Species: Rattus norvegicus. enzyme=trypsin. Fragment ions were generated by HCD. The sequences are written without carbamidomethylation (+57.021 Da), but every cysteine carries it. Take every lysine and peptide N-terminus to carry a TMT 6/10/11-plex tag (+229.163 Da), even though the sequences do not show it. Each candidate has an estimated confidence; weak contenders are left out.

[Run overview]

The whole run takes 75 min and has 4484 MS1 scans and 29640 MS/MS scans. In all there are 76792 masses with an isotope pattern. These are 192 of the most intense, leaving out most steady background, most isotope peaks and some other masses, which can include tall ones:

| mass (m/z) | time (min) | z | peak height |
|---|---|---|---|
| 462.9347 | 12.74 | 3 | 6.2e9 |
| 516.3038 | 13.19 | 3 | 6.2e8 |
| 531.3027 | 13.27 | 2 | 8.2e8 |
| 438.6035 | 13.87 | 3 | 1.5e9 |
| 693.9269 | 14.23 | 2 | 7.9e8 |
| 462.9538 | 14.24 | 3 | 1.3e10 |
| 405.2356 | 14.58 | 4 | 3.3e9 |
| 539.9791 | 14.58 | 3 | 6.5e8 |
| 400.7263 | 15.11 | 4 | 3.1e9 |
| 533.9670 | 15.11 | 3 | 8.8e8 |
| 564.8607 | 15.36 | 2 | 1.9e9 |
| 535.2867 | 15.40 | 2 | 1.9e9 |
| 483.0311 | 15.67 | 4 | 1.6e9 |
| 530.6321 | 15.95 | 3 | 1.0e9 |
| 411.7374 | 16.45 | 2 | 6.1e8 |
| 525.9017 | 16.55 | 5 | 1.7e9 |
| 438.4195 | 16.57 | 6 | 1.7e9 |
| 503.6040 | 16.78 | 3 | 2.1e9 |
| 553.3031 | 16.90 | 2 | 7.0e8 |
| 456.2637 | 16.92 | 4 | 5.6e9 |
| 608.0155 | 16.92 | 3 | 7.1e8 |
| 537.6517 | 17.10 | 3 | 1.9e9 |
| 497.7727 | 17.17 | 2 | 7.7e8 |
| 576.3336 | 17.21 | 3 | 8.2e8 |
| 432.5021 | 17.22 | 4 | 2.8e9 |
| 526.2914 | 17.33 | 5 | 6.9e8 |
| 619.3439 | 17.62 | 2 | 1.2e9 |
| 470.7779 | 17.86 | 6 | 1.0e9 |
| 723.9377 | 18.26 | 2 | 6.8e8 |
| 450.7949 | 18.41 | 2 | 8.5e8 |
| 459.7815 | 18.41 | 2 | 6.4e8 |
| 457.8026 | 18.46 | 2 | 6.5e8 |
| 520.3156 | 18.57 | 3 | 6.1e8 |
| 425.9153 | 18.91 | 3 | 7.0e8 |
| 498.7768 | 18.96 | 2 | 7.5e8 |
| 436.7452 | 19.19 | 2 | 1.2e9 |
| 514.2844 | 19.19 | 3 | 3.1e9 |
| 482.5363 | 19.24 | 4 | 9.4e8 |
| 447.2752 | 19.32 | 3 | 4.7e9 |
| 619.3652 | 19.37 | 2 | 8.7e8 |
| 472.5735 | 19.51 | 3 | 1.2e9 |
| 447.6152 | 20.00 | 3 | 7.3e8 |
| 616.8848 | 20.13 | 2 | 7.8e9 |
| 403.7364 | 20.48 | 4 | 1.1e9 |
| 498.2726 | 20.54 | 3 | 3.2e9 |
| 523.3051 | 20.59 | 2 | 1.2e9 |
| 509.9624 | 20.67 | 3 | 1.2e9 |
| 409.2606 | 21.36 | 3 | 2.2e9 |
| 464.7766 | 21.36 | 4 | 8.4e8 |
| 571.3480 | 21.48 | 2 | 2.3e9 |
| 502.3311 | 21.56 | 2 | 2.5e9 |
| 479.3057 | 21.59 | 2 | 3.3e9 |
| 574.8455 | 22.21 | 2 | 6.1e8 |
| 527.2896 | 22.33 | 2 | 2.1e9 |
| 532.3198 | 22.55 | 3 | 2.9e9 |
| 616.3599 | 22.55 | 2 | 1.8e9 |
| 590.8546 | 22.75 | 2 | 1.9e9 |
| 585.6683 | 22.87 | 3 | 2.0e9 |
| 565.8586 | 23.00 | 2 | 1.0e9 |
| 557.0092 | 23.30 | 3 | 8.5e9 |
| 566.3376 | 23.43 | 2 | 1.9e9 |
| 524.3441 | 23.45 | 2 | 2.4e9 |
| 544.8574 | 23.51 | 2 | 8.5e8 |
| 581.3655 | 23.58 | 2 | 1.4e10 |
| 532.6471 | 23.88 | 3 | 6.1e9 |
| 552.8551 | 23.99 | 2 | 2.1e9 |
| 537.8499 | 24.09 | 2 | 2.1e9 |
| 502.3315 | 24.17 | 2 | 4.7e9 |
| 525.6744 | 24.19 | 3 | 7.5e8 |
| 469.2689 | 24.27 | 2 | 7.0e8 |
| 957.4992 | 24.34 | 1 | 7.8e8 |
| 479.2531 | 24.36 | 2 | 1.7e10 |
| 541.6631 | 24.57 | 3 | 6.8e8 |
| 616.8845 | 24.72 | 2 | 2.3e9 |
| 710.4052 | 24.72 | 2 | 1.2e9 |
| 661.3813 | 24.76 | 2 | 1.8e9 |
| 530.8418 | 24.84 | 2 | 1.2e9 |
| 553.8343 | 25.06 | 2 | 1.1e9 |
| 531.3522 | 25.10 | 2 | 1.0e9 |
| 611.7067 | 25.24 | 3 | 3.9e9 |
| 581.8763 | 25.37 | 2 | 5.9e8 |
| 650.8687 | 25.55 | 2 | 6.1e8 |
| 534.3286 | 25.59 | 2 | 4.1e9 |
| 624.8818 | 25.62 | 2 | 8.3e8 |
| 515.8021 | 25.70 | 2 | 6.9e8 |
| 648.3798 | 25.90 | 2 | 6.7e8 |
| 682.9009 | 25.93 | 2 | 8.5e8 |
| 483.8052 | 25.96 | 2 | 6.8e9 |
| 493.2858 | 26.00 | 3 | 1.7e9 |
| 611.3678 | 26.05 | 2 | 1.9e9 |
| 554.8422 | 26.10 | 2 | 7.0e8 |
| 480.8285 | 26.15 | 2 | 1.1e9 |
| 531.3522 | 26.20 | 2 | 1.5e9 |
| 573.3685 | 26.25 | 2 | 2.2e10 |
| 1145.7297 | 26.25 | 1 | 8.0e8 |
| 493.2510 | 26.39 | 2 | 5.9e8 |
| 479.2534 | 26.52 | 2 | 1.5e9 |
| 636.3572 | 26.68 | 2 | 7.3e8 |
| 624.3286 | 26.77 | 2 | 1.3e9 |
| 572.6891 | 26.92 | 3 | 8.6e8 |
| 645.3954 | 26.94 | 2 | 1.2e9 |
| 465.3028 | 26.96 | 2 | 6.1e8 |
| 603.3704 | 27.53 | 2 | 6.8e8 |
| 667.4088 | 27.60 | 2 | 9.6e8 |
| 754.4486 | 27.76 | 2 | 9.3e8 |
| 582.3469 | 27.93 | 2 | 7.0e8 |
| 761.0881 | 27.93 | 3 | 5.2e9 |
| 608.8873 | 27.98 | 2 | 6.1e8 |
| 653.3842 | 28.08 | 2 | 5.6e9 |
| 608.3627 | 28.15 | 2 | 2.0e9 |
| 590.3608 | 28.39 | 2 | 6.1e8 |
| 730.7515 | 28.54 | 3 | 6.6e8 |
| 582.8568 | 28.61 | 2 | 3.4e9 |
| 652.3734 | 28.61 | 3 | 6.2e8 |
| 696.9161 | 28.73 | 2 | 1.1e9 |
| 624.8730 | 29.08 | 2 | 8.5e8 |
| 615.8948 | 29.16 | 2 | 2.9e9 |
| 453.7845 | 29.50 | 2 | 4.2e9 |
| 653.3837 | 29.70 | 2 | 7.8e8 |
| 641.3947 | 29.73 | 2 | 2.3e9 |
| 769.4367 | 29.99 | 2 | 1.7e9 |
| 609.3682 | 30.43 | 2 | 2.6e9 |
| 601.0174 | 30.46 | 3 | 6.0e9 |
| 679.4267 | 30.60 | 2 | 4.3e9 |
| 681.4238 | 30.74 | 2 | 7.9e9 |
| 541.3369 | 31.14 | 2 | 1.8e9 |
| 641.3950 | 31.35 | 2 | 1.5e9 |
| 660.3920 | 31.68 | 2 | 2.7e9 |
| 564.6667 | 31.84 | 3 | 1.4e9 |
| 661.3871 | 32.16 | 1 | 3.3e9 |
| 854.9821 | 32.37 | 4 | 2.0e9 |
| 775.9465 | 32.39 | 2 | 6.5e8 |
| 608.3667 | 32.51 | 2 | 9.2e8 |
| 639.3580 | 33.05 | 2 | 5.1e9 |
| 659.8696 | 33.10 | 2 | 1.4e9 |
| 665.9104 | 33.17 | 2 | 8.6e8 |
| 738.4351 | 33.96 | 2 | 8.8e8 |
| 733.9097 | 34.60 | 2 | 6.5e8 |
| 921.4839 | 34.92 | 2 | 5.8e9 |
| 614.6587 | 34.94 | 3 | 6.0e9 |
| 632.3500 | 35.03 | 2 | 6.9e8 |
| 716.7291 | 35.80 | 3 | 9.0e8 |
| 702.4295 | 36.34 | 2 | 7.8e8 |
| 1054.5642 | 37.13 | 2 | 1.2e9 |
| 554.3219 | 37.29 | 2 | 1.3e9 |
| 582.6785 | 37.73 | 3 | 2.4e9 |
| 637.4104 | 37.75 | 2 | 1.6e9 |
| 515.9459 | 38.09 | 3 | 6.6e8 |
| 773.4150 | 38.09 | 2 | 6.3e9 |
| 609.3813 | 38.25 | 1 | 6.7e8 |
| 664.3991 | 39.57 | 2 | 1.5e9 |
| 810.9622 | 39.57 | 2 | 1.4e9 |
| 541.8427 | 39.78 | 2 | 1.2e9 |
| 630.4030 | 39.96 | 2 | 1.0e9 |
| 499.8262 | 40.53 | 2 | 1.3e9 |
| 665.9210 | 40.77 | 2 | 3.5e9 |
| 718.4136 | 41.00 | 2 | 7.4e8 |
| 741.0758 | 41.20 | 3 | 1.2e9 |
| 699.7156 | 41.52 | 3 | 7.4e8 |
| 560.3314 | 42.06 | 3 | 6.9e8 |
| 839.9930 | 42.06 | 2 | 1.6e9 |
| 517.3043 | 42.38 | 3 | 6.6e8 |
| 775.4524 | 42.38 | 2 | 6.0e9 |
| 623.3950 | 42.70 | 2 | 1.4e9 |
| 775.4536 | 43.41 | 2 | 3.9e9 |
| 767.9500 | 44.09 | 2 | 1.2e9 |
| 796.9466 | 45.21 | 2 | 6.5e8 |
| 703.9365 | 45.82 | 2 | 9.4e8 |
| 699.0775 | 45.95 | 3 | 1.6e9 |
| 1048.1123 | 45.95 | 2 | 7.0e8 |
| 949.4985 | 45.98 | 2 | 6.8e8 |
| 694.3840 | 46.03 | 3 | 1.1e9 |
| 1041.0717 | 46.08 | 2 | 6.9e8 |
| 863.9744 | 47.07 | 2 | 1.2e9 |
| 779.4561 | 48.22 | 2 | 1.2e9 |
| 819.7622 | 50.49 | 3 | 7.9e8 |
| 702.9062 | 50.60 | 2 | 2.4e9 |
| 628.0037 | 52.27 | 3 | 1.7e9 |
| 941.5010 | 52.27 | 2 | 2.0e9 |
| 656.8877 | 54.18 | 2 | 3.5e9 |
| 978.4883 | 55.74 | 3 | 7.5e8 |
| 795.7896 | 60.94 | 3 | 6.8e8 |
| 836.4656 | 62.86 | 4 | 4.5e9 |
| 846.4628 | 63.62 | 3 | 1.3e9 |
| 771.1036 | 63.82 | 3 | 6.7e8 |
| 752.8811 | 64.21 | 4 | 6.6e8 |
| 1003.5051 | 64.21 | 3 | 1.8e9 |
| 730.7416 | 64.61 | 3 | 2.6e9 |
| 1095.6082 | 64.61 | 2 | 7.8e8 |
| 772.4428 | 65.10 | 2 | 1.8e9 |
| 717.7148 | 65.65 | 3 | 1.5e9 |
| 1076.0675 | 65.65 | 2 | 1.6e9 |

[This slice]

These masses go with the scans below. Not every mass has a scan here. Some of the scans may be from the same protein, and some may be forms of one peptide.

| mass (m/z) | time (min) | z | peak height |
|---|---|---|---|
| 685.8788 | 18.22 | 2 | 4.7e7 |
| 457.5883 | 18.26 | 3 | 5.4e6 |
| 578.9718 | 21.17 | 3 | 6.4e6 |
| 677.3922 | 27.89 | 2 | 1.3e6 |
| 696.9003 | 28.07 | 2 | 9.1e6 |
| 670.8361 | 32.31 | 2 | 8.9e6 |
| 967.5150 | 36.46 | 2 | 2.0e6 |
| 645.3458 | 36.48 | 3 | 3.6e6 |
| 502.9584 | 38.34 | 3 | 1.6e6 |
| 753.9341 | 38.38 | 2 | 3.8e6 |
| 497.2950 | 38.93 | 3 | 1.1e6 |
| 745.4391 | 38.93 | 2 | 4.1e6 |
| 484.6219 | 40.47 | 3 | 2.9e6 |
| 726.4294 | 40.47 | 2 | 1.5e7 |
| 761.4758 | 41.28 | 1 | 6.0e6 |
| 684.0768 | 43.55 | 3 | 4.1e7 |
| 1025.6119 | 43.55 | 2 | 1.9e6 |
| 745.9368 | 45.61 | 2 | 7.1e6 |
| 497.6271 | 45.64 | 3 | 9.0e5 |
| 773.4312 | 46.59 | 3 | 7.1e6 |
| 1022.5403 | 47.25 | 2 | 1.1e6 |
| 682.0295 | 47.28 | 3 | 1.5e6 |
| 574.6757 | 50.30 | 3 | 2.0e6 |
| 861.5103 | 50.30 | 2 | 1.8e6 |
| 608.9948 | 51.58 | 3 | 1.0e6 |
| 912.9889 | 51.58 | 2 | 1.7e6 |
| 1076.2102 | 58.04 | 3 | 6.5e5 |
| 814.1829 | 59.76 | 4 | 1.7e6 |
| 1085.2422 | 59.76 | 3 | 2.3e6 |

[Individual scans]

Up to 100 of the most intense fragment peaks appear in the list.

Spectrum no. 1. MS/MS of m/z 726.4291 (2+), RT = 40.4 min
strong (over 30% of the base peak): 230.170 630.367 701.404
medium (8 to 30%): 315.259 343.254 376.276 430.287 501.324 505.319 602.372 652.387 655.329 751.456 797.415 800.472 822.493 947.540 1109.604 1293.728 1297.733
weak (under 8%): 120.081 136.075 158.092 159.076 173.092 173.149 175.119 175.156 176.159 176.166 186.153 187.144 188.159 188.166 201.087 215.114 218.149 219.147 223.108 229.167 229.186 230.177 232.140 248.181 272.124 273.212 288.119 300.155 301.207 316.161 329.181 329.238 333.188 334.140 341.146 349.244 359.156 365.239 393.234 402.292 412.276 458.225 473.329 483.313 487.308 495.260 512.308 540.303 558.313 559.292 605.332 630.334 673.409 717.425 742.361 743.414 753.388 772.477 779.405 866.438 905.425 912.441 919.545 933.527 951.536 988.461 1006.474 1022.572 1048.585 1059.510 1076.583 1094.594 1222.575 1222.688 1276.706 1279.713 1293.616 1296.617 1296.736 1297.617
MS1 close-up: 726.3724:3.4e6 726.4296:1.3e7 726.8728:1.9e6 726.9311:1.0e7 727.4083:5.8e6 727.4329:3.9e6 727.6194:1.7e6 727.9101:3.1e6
Best hit: LSAEAVFEK (prob. 0.99)
Assigned peaks:
mz,ion
230.170,whole tag
701.404,b5
630.367,b4
376.276,y1
652.387,y3
800.472,b6
343.254,b1
430.287,b2
315.259,a1
1109.604,y8
505.319,y2
501.324,b3
822.493,y5
751.456,y4
947.540,b7
602.372,a4
1076.583,b8
473.329,a3
673.409,a5
951.536,y6
772.477,a6
1022.572,y7
359.156,int SAEA
402.292,a2
120.081,F immonium
919.545,a7
288.119,int SAE
201.087,int AE
272.124,int AEA
412.276,b2-18
483.313,b3-18
487.308,y2-18
717.425,p-18^2
933.527,y6-18
173.092,int AE-28
159.076,int SA
300.155,int EAV
1048.585,a8

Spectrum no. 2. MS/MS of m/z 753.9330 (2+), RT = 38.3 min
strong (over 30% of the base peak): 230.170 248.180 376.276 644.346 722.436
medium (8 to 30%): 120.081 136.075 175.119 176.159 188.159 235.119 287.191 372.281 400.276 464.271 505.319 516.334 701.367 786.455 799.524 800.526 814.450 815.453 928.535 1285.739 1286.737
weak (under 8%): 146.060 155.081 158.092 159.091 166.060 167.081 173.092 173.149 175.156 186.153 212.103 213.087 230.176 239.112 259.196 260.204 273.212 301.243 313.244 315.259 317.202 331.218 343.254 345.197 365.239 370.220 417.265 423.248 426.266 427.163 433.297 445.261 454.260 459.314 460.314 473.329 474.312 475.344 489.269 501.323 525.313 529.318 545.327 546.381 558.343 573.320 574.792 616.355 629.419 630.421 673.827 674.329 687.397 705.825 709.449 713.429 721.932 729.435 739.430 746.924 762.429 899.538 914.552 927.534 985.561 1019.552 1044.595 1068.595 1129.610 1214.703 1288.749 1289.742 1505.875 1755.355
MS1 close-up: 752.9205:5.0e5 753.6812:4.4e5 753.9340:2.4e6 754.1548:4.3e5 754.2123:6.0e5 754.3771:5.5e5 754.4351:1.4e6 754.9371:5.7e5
Best hit: GLEDGLLGM(ox)K (prob. 0.99)
Assigned peaks:
mz,ion
230.170,whole tag
376.276,y1
644.346,b4
516.334,y3-64
701.367,b5
287.191,b1
786.455,a6
400.276,b2
814.450,b6
799.524,y6-64
372.281,a2
927.534,b7
529.318,b3
629.419,y4-64
501.323,a3
259.196,a1
616.355,a4
721.932,p-64^2
899.538,a7
914.552,y7-64
459.314,y2-64

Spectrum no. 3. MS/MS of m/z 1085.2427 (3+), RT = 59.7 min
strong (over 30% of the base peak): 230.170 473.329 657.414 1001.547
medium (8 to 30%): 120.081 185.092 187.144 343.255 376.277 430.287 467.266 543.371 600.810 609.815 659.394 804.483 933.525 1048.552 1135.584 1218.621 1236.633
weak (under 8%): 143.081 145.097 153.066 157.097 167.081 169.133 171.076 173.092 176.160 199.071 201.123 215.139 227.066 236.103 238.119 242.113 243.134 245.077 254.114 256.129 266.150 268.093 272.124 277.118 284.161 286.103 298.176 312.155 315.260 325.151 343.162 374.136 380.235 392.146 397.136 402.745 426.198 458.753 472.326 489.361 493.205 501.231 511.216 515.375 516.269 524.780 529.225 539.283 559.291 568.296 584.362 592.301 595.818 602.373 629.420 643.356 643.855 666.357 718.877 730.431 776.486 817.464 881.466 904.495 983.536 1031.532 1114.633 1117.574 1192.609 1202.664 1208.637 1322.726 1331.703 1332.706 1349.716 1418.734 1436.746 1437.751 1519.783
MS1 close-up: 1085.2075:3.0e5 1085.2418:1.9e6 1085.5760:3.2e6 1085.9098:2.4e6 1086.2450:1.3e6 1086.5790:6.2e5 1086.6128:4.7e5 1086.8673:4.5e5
Best hit: LSLNFEDSTLSTATTLESIPSSAGEPK (prob. 0.99)
Assigned peaks:
mz,ion
473.329,y2
1001.547,y8
657.414,b4
230.170,whole tag
1048.552,b7
804.483,b5
933.525,b6
1218.621,b9-18
376.277,y1
1236.633,b9
543.371,b3
659.394,y4
430.287,b2
1135.584,b8
120.081,F immonium
187.144,int TL-28
185.092,int PS
343.255,b1
817.464,y6
730.431,y5
1117.574,b8-18
1349.716,b10
254.114,int PSS-18
392.146,int FED
602.373,y3
215.139,int TL
904.495,y7
584.362,y3-18
776.486,a5
529.225,int PSSAGE
173.092,int TA
343.162,int PSSA
315.260,a1
227.066,int ED-18
1332.706,b10-18+i
157.097,int PS-28
1331.703,b10-18
983.536,y8-18
277.118,int FE
167.081,int PS-18
1418.734,b11-18
243.134,int LE
272.124,int PSS
201.123,int SL
1437.751,b11+i
298.176,int SIP
1208.637,a9
145.097,int TA-28
629.420,a4
374.136,int FED-18
245.077,int ED
1436.746,b11
1519.783,b12-18
515.375,a3
1031.532,b7-17
1114.633,y9

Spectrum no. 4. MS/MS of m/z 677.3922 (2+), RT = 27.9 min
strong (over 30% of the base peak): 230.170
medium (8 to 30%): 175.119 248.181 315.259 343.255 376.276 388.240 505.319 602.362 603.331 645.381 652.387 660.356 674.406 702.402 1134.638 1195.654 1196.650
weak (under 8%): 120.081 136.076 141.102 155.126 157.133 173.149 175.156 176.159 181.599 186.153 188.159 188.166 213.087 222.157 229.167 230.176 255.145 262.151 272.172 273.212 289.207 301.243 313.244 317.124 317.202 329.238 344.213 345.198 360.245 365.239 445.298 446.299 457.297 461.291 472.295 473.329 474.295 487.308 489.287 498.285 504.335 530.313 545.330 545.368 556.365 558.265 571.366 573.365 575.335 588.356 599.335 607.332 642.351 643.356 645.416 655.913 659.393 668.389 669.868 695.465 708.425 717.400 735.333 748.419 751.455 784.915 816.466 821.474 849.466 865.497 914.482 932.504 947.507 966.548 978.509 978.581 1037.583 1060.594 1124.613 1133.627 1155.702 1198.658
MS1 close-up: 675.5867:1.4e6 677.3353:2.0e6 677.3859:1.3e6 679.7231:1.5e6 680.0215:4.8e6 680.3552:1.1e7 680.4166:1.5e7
Best hit: SATNVFEK (prob. 0.99)
Assigned peaks:
mz,ion
230.170,whole tag
376.276,y1
603.331,b4
702.402,b5
652.387,y3
388.240,b2
505.319,y2
674.406,a5
317.202,b1
489.287,b3
849.466,b6
978.509,b7
289.207,a1
966.548,y6
575.335,a4
751.455,y4
487.308,y2-18
1037.583,y7
360.245,a2
668.389,p-18^2
120.081,F immonium
865.497,y5
821.474,a6
461.291,a3

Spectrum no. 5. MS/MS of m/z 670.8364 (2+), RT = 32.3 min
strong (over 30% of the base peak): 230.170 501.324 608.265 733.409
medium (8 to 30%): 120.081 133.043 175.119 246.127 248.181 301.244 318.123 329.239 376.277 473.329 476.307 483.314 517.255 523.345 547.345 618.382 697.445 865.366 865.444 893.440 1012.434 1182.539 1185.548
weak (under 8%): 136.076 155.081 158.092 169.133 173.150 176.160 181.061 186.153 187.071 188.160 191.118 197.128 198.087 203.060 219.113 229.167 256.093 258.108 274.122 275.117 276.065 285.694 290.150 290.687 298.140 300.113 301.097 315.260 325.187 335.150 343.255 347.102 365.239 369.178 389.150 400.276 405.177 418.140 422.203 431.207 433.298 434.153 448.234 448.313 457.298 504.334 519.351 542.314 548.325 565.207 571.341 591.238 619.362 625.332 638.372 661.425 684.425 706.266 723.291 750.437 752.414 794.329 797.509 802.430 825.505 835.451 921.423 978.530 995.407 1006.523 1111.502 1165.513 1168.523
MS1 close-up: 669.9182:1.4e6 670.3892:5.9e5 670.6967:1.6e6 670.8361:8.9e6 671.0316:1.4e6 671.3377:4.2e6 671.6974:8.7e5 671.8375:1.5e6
Best hit: VFAADCLCR (prob. 0.99)
Assigned peaks:
mz,ion
230.170,whole tag
608.265,y4
733.409,b5
329.239,b1
301.244,a1
1012.434,y8
175.119,y1
318.123,y2-17
547.345,b3
476.307,b2
893.440,b6
618.382,b4
865.444,a6
865.366,y7
246.127,int CL-28
133.043,C(cam) immonium
120.081,F immonium
591.238,y4-17
158.092,y1-17
347.102,int ADC
405.177,int FAAD
274.122,int CL
794.329,y6
219.113,int FA
335.150,y2
276.065,int DC
431.207,y3-17
191.118,int FA-28
448.313,a2
448.234,y3
978.530,a7
1006.523,b7
723.291,y5
519.351,a3
706.266,y5-17
434.153,int CLC
418.140,int AADC
290.150,int FAA
258.108,int AAD
995.407,y8-17
389.150,int DCL
187.071,int AD

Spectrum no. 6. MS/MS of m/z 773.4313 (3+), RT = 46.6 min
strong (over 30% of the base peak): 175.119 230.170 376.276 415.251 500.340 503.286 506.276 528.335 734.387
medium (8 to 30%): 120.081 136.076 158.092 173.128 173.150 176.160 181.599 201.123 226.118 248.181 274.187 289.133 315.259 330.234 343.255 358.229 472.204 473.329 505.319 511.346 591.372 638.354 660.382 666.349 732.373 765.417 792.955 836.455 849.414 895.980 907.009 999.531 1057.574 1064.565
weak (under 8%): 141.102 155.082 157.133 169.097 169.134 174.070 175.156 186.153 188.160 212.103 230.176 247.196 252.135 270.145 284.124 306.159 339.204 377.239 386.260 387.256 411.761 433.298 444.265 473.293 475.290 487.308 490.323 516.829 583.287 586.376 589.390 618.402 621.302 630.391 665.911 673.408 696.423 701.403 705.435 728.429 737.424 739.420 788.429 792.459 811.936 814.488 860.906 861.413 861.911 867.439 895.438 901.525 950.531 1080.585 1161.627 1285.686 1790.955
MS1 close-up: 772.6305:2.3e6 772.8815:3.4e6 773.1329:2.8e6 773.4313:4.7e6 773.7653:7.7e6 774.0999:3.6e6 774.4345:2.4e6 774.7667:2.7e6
Best hit: QGLPATSDIKDIDSLMR (prob. 0.99)
Assigned peaks:
mz,ion
230.170,whole tag
506.276,y4
528.335,b3
415.251,b2
500.340,a3
175.119,y1
734.387,y6
358.229,b1
895.980,y14^2
660.382,y9^2
330.234,a1
907.009,b13^2
999.531,b8
289.133,y2-17
472.204,int PATSD
792.955,b11^2
158.092,y1-17
849.414,y7
701.403,int DIKD
696.423,b5
950.531,b14^2
586.376,int DIK
811.936,y12^2
252.135,int PAT-18
621.302,y5
270.145,int PAT
306.159,y2
387.256,a2
339.204,int GLPA
1790.955,y14
673.408,int SDIK

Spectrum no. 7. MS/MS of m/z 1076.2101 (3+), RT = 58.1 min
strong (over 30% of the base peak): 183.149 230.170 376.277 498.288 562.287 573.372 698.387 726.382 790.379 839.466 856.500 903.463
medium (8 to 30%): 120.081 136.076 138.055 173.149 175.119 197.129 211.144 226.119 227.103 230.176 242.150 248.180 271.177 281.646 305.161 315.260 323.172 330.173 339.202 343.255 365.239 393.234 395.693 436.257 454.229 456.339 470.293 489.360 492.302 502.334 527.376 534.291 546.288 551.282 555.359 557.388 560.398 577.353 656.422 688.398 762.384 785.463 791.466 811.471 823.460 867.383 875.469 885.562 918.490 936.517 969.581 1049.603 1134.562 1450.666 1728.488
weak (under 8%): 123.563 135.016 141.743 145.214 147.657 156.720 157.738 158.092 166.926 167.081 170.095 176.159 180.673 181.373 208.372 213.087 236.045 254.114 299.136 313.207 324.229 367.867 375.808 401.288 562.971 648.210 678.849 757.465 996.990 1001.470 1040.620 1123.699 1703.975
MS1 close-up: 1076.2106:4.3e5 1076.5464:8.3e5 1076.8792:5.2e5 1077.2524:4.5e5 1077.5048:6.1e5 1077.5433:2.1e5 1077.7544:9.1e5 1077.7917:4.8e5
Best hit: M(ox)GQPMLPILPPQLDSNDSETEDATLLR (prob. 0.90)
Assigned peaks:
mz,ion
230.170,whole tag
562.287,b3
573.372,y5
498.288,b3-64
839.466,b6-64
726.382,b5-64
903.463,b6
790.379,b5
175.119,y1
323.172,int PPQ
1134.562,y10
875.469,a6
1049.603,b8-64
534.291,a3
1450.666,y13
688.398,y6
551.282,int PPQLD
762.384,a5
936.517,b7-64
271.177,y2-17
918.490,y8
339.202,int PQL
555.359,y5-18
502.334,y4
454.229,int PQLD
436.257,int LPPQ
401.288,y3
324.229,int LPI
158.092,y1-17

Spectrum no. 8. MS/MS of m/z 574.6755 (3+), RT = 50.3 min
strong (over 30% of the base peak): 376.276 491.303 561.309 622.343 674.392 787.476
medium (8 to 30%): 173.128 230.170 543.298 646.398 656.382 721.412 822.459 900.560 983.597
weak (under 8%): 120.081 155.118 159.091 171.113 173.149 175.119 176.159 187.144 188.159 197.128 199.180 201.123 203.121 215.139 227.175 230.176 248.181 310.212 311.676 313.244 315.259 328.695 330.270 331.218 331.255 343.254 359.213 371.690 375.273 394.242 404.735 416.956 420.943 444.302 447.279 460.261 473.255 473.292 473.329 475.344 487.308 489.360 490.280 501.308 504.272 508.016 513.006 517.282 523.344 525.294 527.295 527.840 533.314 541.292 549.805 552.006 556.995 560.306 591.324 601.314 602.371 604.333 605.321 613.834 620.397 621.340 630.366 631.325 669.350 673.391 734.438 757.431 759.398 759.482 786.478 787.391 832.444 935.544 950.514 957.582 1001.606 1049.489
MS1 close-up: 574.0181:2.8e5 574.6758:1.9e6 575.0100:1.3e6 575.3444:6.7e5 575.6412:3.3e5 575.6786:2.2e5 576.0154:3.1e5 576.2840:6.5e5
Best hit: ETTIIITVMDK (prob. 0.99)
Assigned peaks:
mz,ion
674.392,b4
787.476,b5
622.343,y3
376.276,y1
561.309,b3
491.303,y2
230.170,whole tag
822.459,y5
983.597,b7-18
721.412,y4
646.398,a4
656.382,b4-18
543.298,b3-18
173.128,int TV-28
900.560,b6
197.128,int TI-18
359.213,b1
460.261,b2
759.482,a5
935.544,y6
533.314,a3
215.139,int TI
199.180,int II-28
201.123,int TV
331.218,a1
605.321,y3-17
1001.606,b7
187.144,int TI-28
473.292,y2-18
604.333,y3-18
227.175,int II
311.676,y3^2

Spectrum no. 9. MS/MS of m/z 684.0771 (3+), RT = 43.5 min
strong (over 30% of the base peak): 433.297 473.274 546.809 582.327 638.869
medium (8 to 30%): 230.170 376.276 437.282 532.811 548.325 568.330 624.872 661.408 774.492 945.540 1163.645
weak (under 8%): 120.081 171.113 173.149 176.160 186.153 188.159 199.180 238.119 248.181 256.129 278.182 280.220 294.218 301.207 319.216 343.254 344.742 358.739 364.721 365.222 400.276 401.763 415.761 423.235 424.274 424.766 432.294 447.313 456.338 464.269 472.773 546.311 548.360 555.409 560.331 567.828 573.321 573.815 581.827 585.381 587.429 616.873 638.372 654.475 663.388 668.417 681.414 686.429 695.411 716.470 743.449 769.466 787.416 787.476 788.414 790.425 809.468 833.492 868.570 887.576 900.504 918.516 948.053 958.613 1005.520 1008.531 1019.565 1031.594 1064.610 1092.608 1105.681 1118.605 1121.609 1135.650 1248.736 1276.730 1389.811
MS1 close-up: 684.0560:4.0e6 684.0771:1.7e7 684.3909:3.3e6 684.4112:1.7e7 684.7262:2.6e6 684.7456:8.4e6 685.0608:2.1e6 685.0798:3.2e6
Best hit: KENDFALIIDGK (prob. 0.99)
Assigned peaks:
mz,ion
473.274,b4^2
582.327,b6^2
546.809,b5^2
433.297,y2
638.869,b7^2
548.325,y3
661.408,y4
230.170,whole tag
774.492,y5
945.540,b4
1163.645,b6
376.276,y1
1092.608,b5
1276.730,b7
695.411,b8^2
887.576,y6
358.739,b2^2
415.761,b3^2
1135.650,a6
958.613,y7
587.429,b1
1248.736,a7
1105.681,y8
1064.610,a5
809.468,b10^2
120.081,F immonium
573.321,b6-18^2
573.815,b6-17^2
294.218,b1^2
716.470,b2
1389.811,b8
464.269,b4-18^2

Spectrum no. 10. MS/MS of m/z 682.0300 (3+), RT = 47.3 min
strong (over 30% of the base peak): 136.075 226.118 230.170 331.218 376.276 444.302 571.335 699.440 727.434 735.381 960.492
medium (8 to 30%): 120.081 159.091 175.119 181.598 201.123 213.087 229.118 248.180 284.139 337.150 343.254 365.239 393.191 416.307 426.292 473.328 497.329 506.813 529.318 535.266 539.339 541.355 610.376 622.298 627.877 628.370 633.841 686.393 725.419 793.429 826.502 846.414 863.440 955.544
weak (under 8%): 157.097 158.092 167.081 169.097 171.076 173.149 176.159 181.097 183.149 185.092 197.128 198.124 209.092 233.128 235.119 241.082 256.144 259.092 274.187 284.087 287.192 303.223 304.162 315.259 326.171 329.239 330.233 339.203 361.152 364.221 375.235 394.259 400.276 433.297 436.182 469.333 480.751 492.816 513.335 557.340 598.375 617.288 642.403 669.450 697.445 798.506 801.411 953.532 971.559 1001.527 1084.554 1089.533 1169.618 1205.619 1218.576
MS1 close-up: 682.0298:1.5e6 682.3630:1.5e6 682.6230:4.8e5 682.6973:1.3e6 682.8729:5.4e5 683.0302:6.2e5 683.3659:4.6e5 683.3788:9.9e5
Best hit: TLPWVEEPQLSCTVR (prob. 0.99)
Assigned peaks:
mz,ion
444.302,b2
727.434,b4
960.492,y8
230.170,whole tag
699.440,a4
331.218,b1
735.381,y6
175.119,y1
622.298,y5
863.440,y7
955.544,b6
416.307,a2
846.414,y7-17
826.502,b5
541.355,b3
535.266,y4
159.091,W immonium
426.292,b2-18
339.203,int PQL
158.092,y1-17
274.187,y2
1089.533,y9
798.506,a5
1218.576,y10
480.751,y8^2
375.235,y3
303.223,a1
361.152,int LSC

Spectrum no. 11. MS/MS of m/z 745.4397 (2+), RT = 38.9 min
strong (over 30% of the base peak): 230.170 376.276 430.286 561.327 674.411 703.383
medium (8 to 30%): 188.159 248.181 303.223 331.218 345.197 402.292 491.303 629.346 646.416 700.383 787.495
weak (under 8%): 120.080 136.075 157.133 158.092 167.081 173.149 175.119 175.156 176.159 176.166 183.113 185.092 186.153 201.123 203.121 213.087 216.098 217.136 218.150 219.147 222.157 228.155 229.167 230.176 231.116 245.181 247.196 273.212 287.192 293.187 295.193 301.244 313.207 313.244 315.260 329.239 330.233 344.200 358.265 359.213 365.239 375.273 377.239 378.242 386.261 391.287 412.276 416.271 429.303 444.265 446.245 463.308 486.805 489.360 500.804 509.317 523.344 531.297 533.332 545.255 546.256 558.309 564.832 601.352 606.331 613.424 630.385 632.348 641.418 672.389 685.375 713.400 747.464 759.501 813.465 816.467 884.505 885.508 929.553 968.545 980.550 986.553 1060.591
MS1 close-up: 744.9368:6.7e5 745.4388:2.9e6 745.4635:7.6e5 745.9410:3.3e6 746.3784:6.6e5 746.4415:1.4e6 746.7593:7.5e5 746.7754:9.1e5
Best hit: TVMLIPDDK (prob. 0.99)
Assigned peaks:
mz,ion
230.170,whole tag
561.327,b3
376.276,y1
703.383,y4
674.411,b4
430.286,b2
331.218,b1
491.303,y2
787.495,b5
303.223,a1
646.416,a4
402.292,a2
533.332,a3
816.467,y5
606.331,y3
759.501,a5
412.276,b2-18
231.116,int VM
1060.591,y7
344.200,int VML
203.121,int VM-28
358.265,y1-18
929.553,y6
213.087,int PD
185.092,int PD-28
685.375,y4-18

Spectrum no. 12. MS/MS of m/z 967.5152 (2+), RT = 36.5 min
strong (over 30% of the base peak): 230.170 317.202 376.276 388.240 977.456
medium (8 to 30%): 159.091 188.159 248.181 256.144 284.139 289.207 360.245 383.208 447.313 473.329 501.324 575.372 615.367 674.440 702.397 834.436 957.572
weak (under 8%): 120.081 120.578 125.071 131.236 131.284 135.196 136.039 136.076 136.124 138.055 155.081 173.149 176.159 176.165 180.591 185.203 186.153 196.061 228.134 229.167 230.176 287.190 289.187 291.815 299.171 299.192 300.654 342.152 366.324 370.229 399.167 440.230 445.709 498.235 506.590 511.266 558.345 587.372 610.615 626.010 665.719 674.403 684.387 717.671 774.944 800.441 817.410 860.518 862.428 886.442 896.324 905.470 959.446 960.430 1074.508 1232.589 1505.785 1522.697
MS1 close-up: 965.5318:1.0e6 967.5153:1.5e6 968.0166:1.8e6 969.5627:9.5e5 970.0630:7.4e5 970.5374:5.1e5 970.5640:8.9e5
Best hit: SALNSCDPWVQAK (prob. 0.99)
Assigned peaks:
mz,ion
230.170,whole tag
388.240,b2
977.456,b7
317.202,b1
376.276,y1
575.372,y3
501.324,b3
615.367,b4
360.245,a2
284.139,int PW
957.572,y6
447.313,y2
289.207,a1
256.144,int PW-28
473.329,a3
674.440,y4
159.091,W immonium
383.208,int PWV
834.436,a6
702.397,b5
960.430,b7-17
558.345,y3-17
959.446,b7-18
587.372,a4
862.428,b6
370.229,b2-18
399.167,int DPW
1074.508,b8
684.387,b5-18
674.403,a5
498.235,int DPWV
299.171,int ALN
228.134,int LN
860.518,y5
511.266,int PWVQ

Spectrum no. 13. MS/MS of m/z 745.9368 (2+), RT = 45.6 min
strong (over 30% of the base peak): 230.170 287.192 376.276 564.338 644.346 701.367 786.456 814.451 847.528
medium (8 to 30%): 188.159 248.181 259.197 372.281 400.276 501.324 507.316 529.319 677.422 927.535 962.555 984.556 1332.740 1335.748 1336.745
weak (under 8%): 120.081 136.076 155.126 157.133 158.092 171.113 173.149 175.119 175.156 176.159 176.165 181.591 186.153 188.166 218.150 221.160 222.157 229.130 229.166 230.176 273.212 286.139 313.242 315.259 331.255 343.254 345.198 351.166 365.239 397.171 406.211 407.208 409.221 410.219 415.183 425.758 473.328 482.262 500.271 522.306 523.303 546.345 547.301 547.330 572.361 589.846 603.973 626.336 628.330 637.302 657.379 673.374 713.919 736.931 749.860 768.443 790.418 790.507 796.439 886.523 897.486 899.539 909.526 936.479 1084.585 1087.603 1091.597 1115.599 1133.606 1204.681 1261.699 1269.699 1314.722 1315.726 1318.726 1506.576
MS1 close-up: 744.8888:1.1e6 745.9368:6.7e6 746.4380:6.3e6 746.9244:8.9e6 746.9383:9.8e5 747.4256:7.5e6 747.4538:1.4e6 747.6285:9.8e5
Compared with scan 2, the neutral mass is about 15.99 Da lighter. The peaks in common include scan 2's b1, b2, b3, b4, b5, b6, b7 and y1.
Best hit: GLEDGLLGMK (prob. 0.99)
Assigned peaks:
mz,ion
230.170,whole tag
644.346,b4
564.338,y3
701.367,b5
786.456,a6
814.451,b6
376.276,y1
847.528,y6
287.192,b1
372.281,a2
677.422,y4
529.319,b3
984.556,b8
400.276,b2
927.535,b7
507.316,y2
501.324,a3
962.555,y7
259.197,a1
1115.599,b9
1091.597,y8
790.507,y5
899.539,a7
736.931,p-18^2
1204.681,y9
286.139,int DGL
673.374,a5
626.336,b4-18
415.183,int LEDG
909.526,b7-18
1087.603,a9
796.439,b6-18
171.113,int GL

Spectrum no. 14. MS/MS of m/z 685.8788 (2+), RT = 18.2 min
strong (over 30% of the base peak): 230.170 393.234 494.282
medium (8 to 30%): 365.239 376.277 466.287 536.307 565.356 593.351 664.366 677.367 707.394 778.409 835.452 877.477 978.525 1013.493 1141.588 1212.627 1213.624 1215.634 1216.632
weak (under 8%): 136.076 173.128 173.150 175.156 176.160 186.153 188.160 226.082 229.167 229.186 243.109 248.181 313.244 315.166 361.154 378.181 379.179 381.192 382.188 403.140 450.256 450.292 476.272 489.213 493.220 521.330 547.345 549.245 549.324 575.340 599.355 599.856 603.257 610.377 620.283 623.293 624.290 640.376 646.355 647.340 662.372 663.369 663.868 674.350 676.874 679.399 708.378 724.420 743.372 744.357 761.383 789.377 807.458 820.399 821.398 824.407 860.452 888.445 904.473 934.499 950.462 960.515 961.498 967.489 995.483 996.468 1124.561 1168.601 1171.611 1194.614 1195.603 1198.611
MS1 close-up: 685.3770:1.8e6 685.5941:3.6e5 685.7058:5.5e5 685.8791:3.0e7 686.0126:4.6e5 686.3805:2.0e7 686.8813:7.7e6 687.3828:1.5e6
Best hit: YTVNQCK (prob. 0.99)
Assigned peaks:
mz,ion
230.170,whole tag
494.282,b2
393.234,b1
778.409,y4
536.307,y2
365.239,a1
978.525,y6
707.394,b4
593.351,b3
376.277,y1
664.366,y3
877.477,y5
835.452,b5
565.356,a3
466.287,a2
677.367,p-17^2
647.340,y3-17
761.383,y4-17
807.458,a5
476.272,b2-18
995.483,b6
967.489,a6
679.399,a4
575.340,b3-18
961.498,y6-17
676.874,p-18^2
243.109,int NQ
646.355,y3-18
315.166,int TVN
403.140,int NQC
860.452,y5-17
136.076,Y immonium
960.515,y6-18
381.192,y4-17^2

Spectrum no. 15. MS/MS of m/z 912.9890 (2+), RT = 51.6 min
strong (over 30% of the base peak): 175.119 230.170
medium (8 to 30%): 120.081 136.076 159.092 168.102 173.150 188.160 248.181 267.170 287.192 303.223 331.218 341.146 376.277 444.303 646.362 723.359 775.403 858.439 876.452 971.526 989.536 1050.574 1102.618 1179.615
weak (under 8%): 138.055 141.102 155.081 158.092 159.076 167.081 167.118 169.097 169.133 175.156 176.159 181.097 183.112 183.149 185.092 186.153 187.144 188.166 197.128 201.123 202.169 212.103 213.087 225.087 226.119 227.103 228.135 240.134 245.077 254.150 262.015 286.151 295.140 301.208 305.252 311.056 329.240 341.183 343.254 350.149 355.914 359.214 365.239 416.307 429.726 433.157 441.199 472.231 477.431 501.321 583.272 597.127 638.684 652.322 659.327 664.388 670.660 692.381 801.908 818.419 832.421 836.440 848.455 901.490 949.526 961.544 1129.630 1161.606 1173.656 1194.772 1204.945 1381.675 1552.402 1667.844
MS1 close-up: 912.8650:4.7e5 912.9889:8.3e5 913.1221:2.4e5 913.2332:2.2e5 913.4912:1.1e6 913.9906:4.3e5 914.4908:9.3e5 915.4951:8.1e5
Best hit: TISDETLIAYWQR (prob. 0.99)
Assigned peaks:
mz,ion
230.170,whole tag
175.119,y1
876.452,b6
989.536,b7
331.218,b1
1179.615,y9
159.092,W immonium
303.223,a1
136.076,Y immonium
646.362,b4
775.403,b5
444.303,b2
1050.574,y8
858.439,b6-18
723.359,y5
971.526,b7-18
1102.618,b8
158.092,y1-17
286.151,y2-17
652.322,y4
472.231,y3-17
1173.656,b9
836.440,y6
961.544,a7
416.307,a2
949.526,y7
1381.675,y11
1161.606,y9-18
848.455,a6
433.157,int SDET

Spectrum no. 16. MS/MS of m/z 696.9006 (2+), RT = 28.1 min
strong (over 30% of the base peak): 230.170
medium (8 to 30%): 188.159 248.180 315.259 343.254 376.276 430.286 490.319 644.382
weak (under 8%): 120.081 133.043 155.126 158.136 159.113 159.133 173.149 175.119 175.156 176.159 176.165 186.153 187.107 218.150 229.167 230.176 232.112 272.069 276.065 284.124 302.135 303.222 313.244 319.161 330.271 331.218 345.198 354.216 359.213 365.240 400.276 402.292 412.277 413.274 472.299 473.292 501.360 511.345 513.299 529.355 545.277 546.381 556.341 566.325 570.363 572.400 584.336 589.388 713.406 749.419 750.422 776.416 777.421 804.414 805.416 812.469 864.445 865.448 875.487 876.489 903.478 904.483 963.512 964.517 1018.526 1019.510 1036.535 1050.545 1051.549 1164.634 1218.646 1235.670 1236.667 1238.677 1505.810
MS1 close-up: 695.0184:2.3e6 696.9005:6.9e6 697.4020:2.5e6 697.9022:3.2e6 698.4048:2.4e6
Best hit: LSVDCVNK (prob. 0.99)
Assigned peaks:
mz,ion
230.170,whole tag
343.254,b1
644.382,b4
430.286,b2
315.259,a1
376.276,y1
490.319,y2
749.419,y4
804.414,b5
402.292,a2
529.355,b3
501.360,a3
776.416,a5
412.277,b2-18
589.388,y3
864.445,y5
473.292,y2-17
1050.545,y7
284.124,int SVD-18
302.135,int SVD
964.517,y6+i
903.478,b6
963.512,y6
133.043,C(cam) immonium
875.487,a6
511.345,b3-18

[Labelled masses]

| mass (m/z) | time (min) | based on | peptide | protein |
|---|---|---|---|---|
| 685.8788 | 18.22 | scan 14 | YTVNQCK | Cp |
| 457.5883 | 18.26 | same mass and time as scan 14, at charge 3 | YTVNQCK | Cp |
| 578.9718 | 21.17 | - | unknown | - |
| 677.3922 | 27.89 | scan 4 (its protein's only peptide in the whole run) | SATNVFEK | Chpt1 (rests on one peptide) |
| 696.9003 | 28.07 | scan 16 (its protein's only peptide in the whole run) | LSVDCVNK | Synpr (rests on one peptide) |
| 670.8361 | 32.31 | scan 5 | VFAADCLCR | Heatr5b |
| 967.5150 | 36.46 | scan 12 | SALNSCDPWVQAK | Heatr5b |
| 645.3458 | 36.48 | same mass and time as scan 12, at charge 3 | SALNSCDPWVQAK | Heatr5b |
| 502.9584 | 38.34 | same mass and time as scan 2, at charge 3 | GLEDGLLGM(ox)K | Fkbp15 |
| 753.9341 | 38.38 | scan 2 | GLEDGLLGM(ox)K | Fkbp15 |
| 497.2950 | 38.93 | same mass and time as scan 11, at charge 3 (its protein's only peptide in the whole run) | TVMLIPDDK | Bccip (rests on one peptide) |
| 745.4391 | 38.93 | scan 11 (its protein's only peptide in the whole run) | TVMLIPDDK | Bccip (rests on one peptide) |
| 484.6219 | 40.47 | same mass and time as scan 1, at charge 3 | LSAEAVFEK | Prune1 |
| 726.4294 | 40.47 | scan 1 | LSAEAVFEK | Prune1 |
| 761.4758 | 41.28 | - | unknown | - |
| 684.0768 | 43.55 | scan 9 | KENDFALIIDGK | Atp8a1 |
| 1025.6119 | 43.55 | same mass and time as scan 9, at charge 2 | KENDFALIIDGK | Atp8a1 |
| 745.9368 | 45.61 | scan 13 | GLEDGLLGMK | Fkbp15 |
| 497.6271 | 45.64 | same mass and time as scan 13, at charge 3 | GLEDGLLGMK | Fkbp15 |
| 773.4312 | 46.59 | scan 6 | QGLPATSDIKDIDSLMR | Atp8a1 |
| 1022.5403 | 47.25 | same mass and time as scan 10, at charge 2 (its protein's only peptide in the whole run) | TLPWVEEPQLSCTVR | Clec14a (rests on one peptide) |
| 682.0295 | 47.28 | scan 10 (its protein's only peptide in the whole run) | TLPWVEEPQLSCTVR | Clec14a (rests on one peptide) |
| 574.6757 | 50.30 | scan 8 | ETTIIITVMDK | Syt7 (or a close relative) |
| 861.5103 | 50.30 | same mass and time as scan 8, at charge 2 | ETTIIITVMDK | Syt7 (or a close relative) |
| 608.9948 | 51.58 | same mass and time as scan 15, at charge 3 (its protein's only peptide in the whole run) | TISDETLIAYWQR | Dock10 (rests on one peptide) |
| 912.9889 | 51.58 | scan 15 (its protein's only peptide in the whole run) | TISDETLIAYWQR | Dock10 (rests on one peptide) |
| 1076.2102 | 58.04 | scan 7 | M(ox)GQPMLPILPPQLDSNDSETEDATLLR | Fkbp15 |
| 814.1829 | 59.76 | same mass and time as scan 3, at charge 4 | LSLNFEDSTLSTATTLESIPSSAGEPK | Syt7 (or a close relative) |
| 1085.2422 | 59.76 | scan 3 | LSLNFEDSTLSTATTLESIPSSAGEPK | Syt7 (or a close relative) |

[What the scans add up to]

- Scans 2, 7 and 13: 2 peptides of peptidylprolyl isomerase (Fkbp15, A0A8I6A7U0). These scans cover residues 240-249 and 371-397 of its 1215 residues.
- Scans 3 and 8: 2 peptides of Isoform 3 of Synaptotagmin-7 (Syt7, Q62747-3). These scans cover residues 113-139 and 556-566 of its 611 residues. Each could also come from a close relative.
- Scans 5 and 12: 2 peptides of HEAT repeat containing 5B (Heatr5b, A0ABK0LGW6). These scans cover residues 1257-1265 and 1898-1910 of its 2078 residues.
- Scans 6 and 9: 2 peptides of Phospholipid-transporting ATPase (Atp8a1, A6JDA0). These scans cover residues 198-214 and 721-732 of its 1088 residues.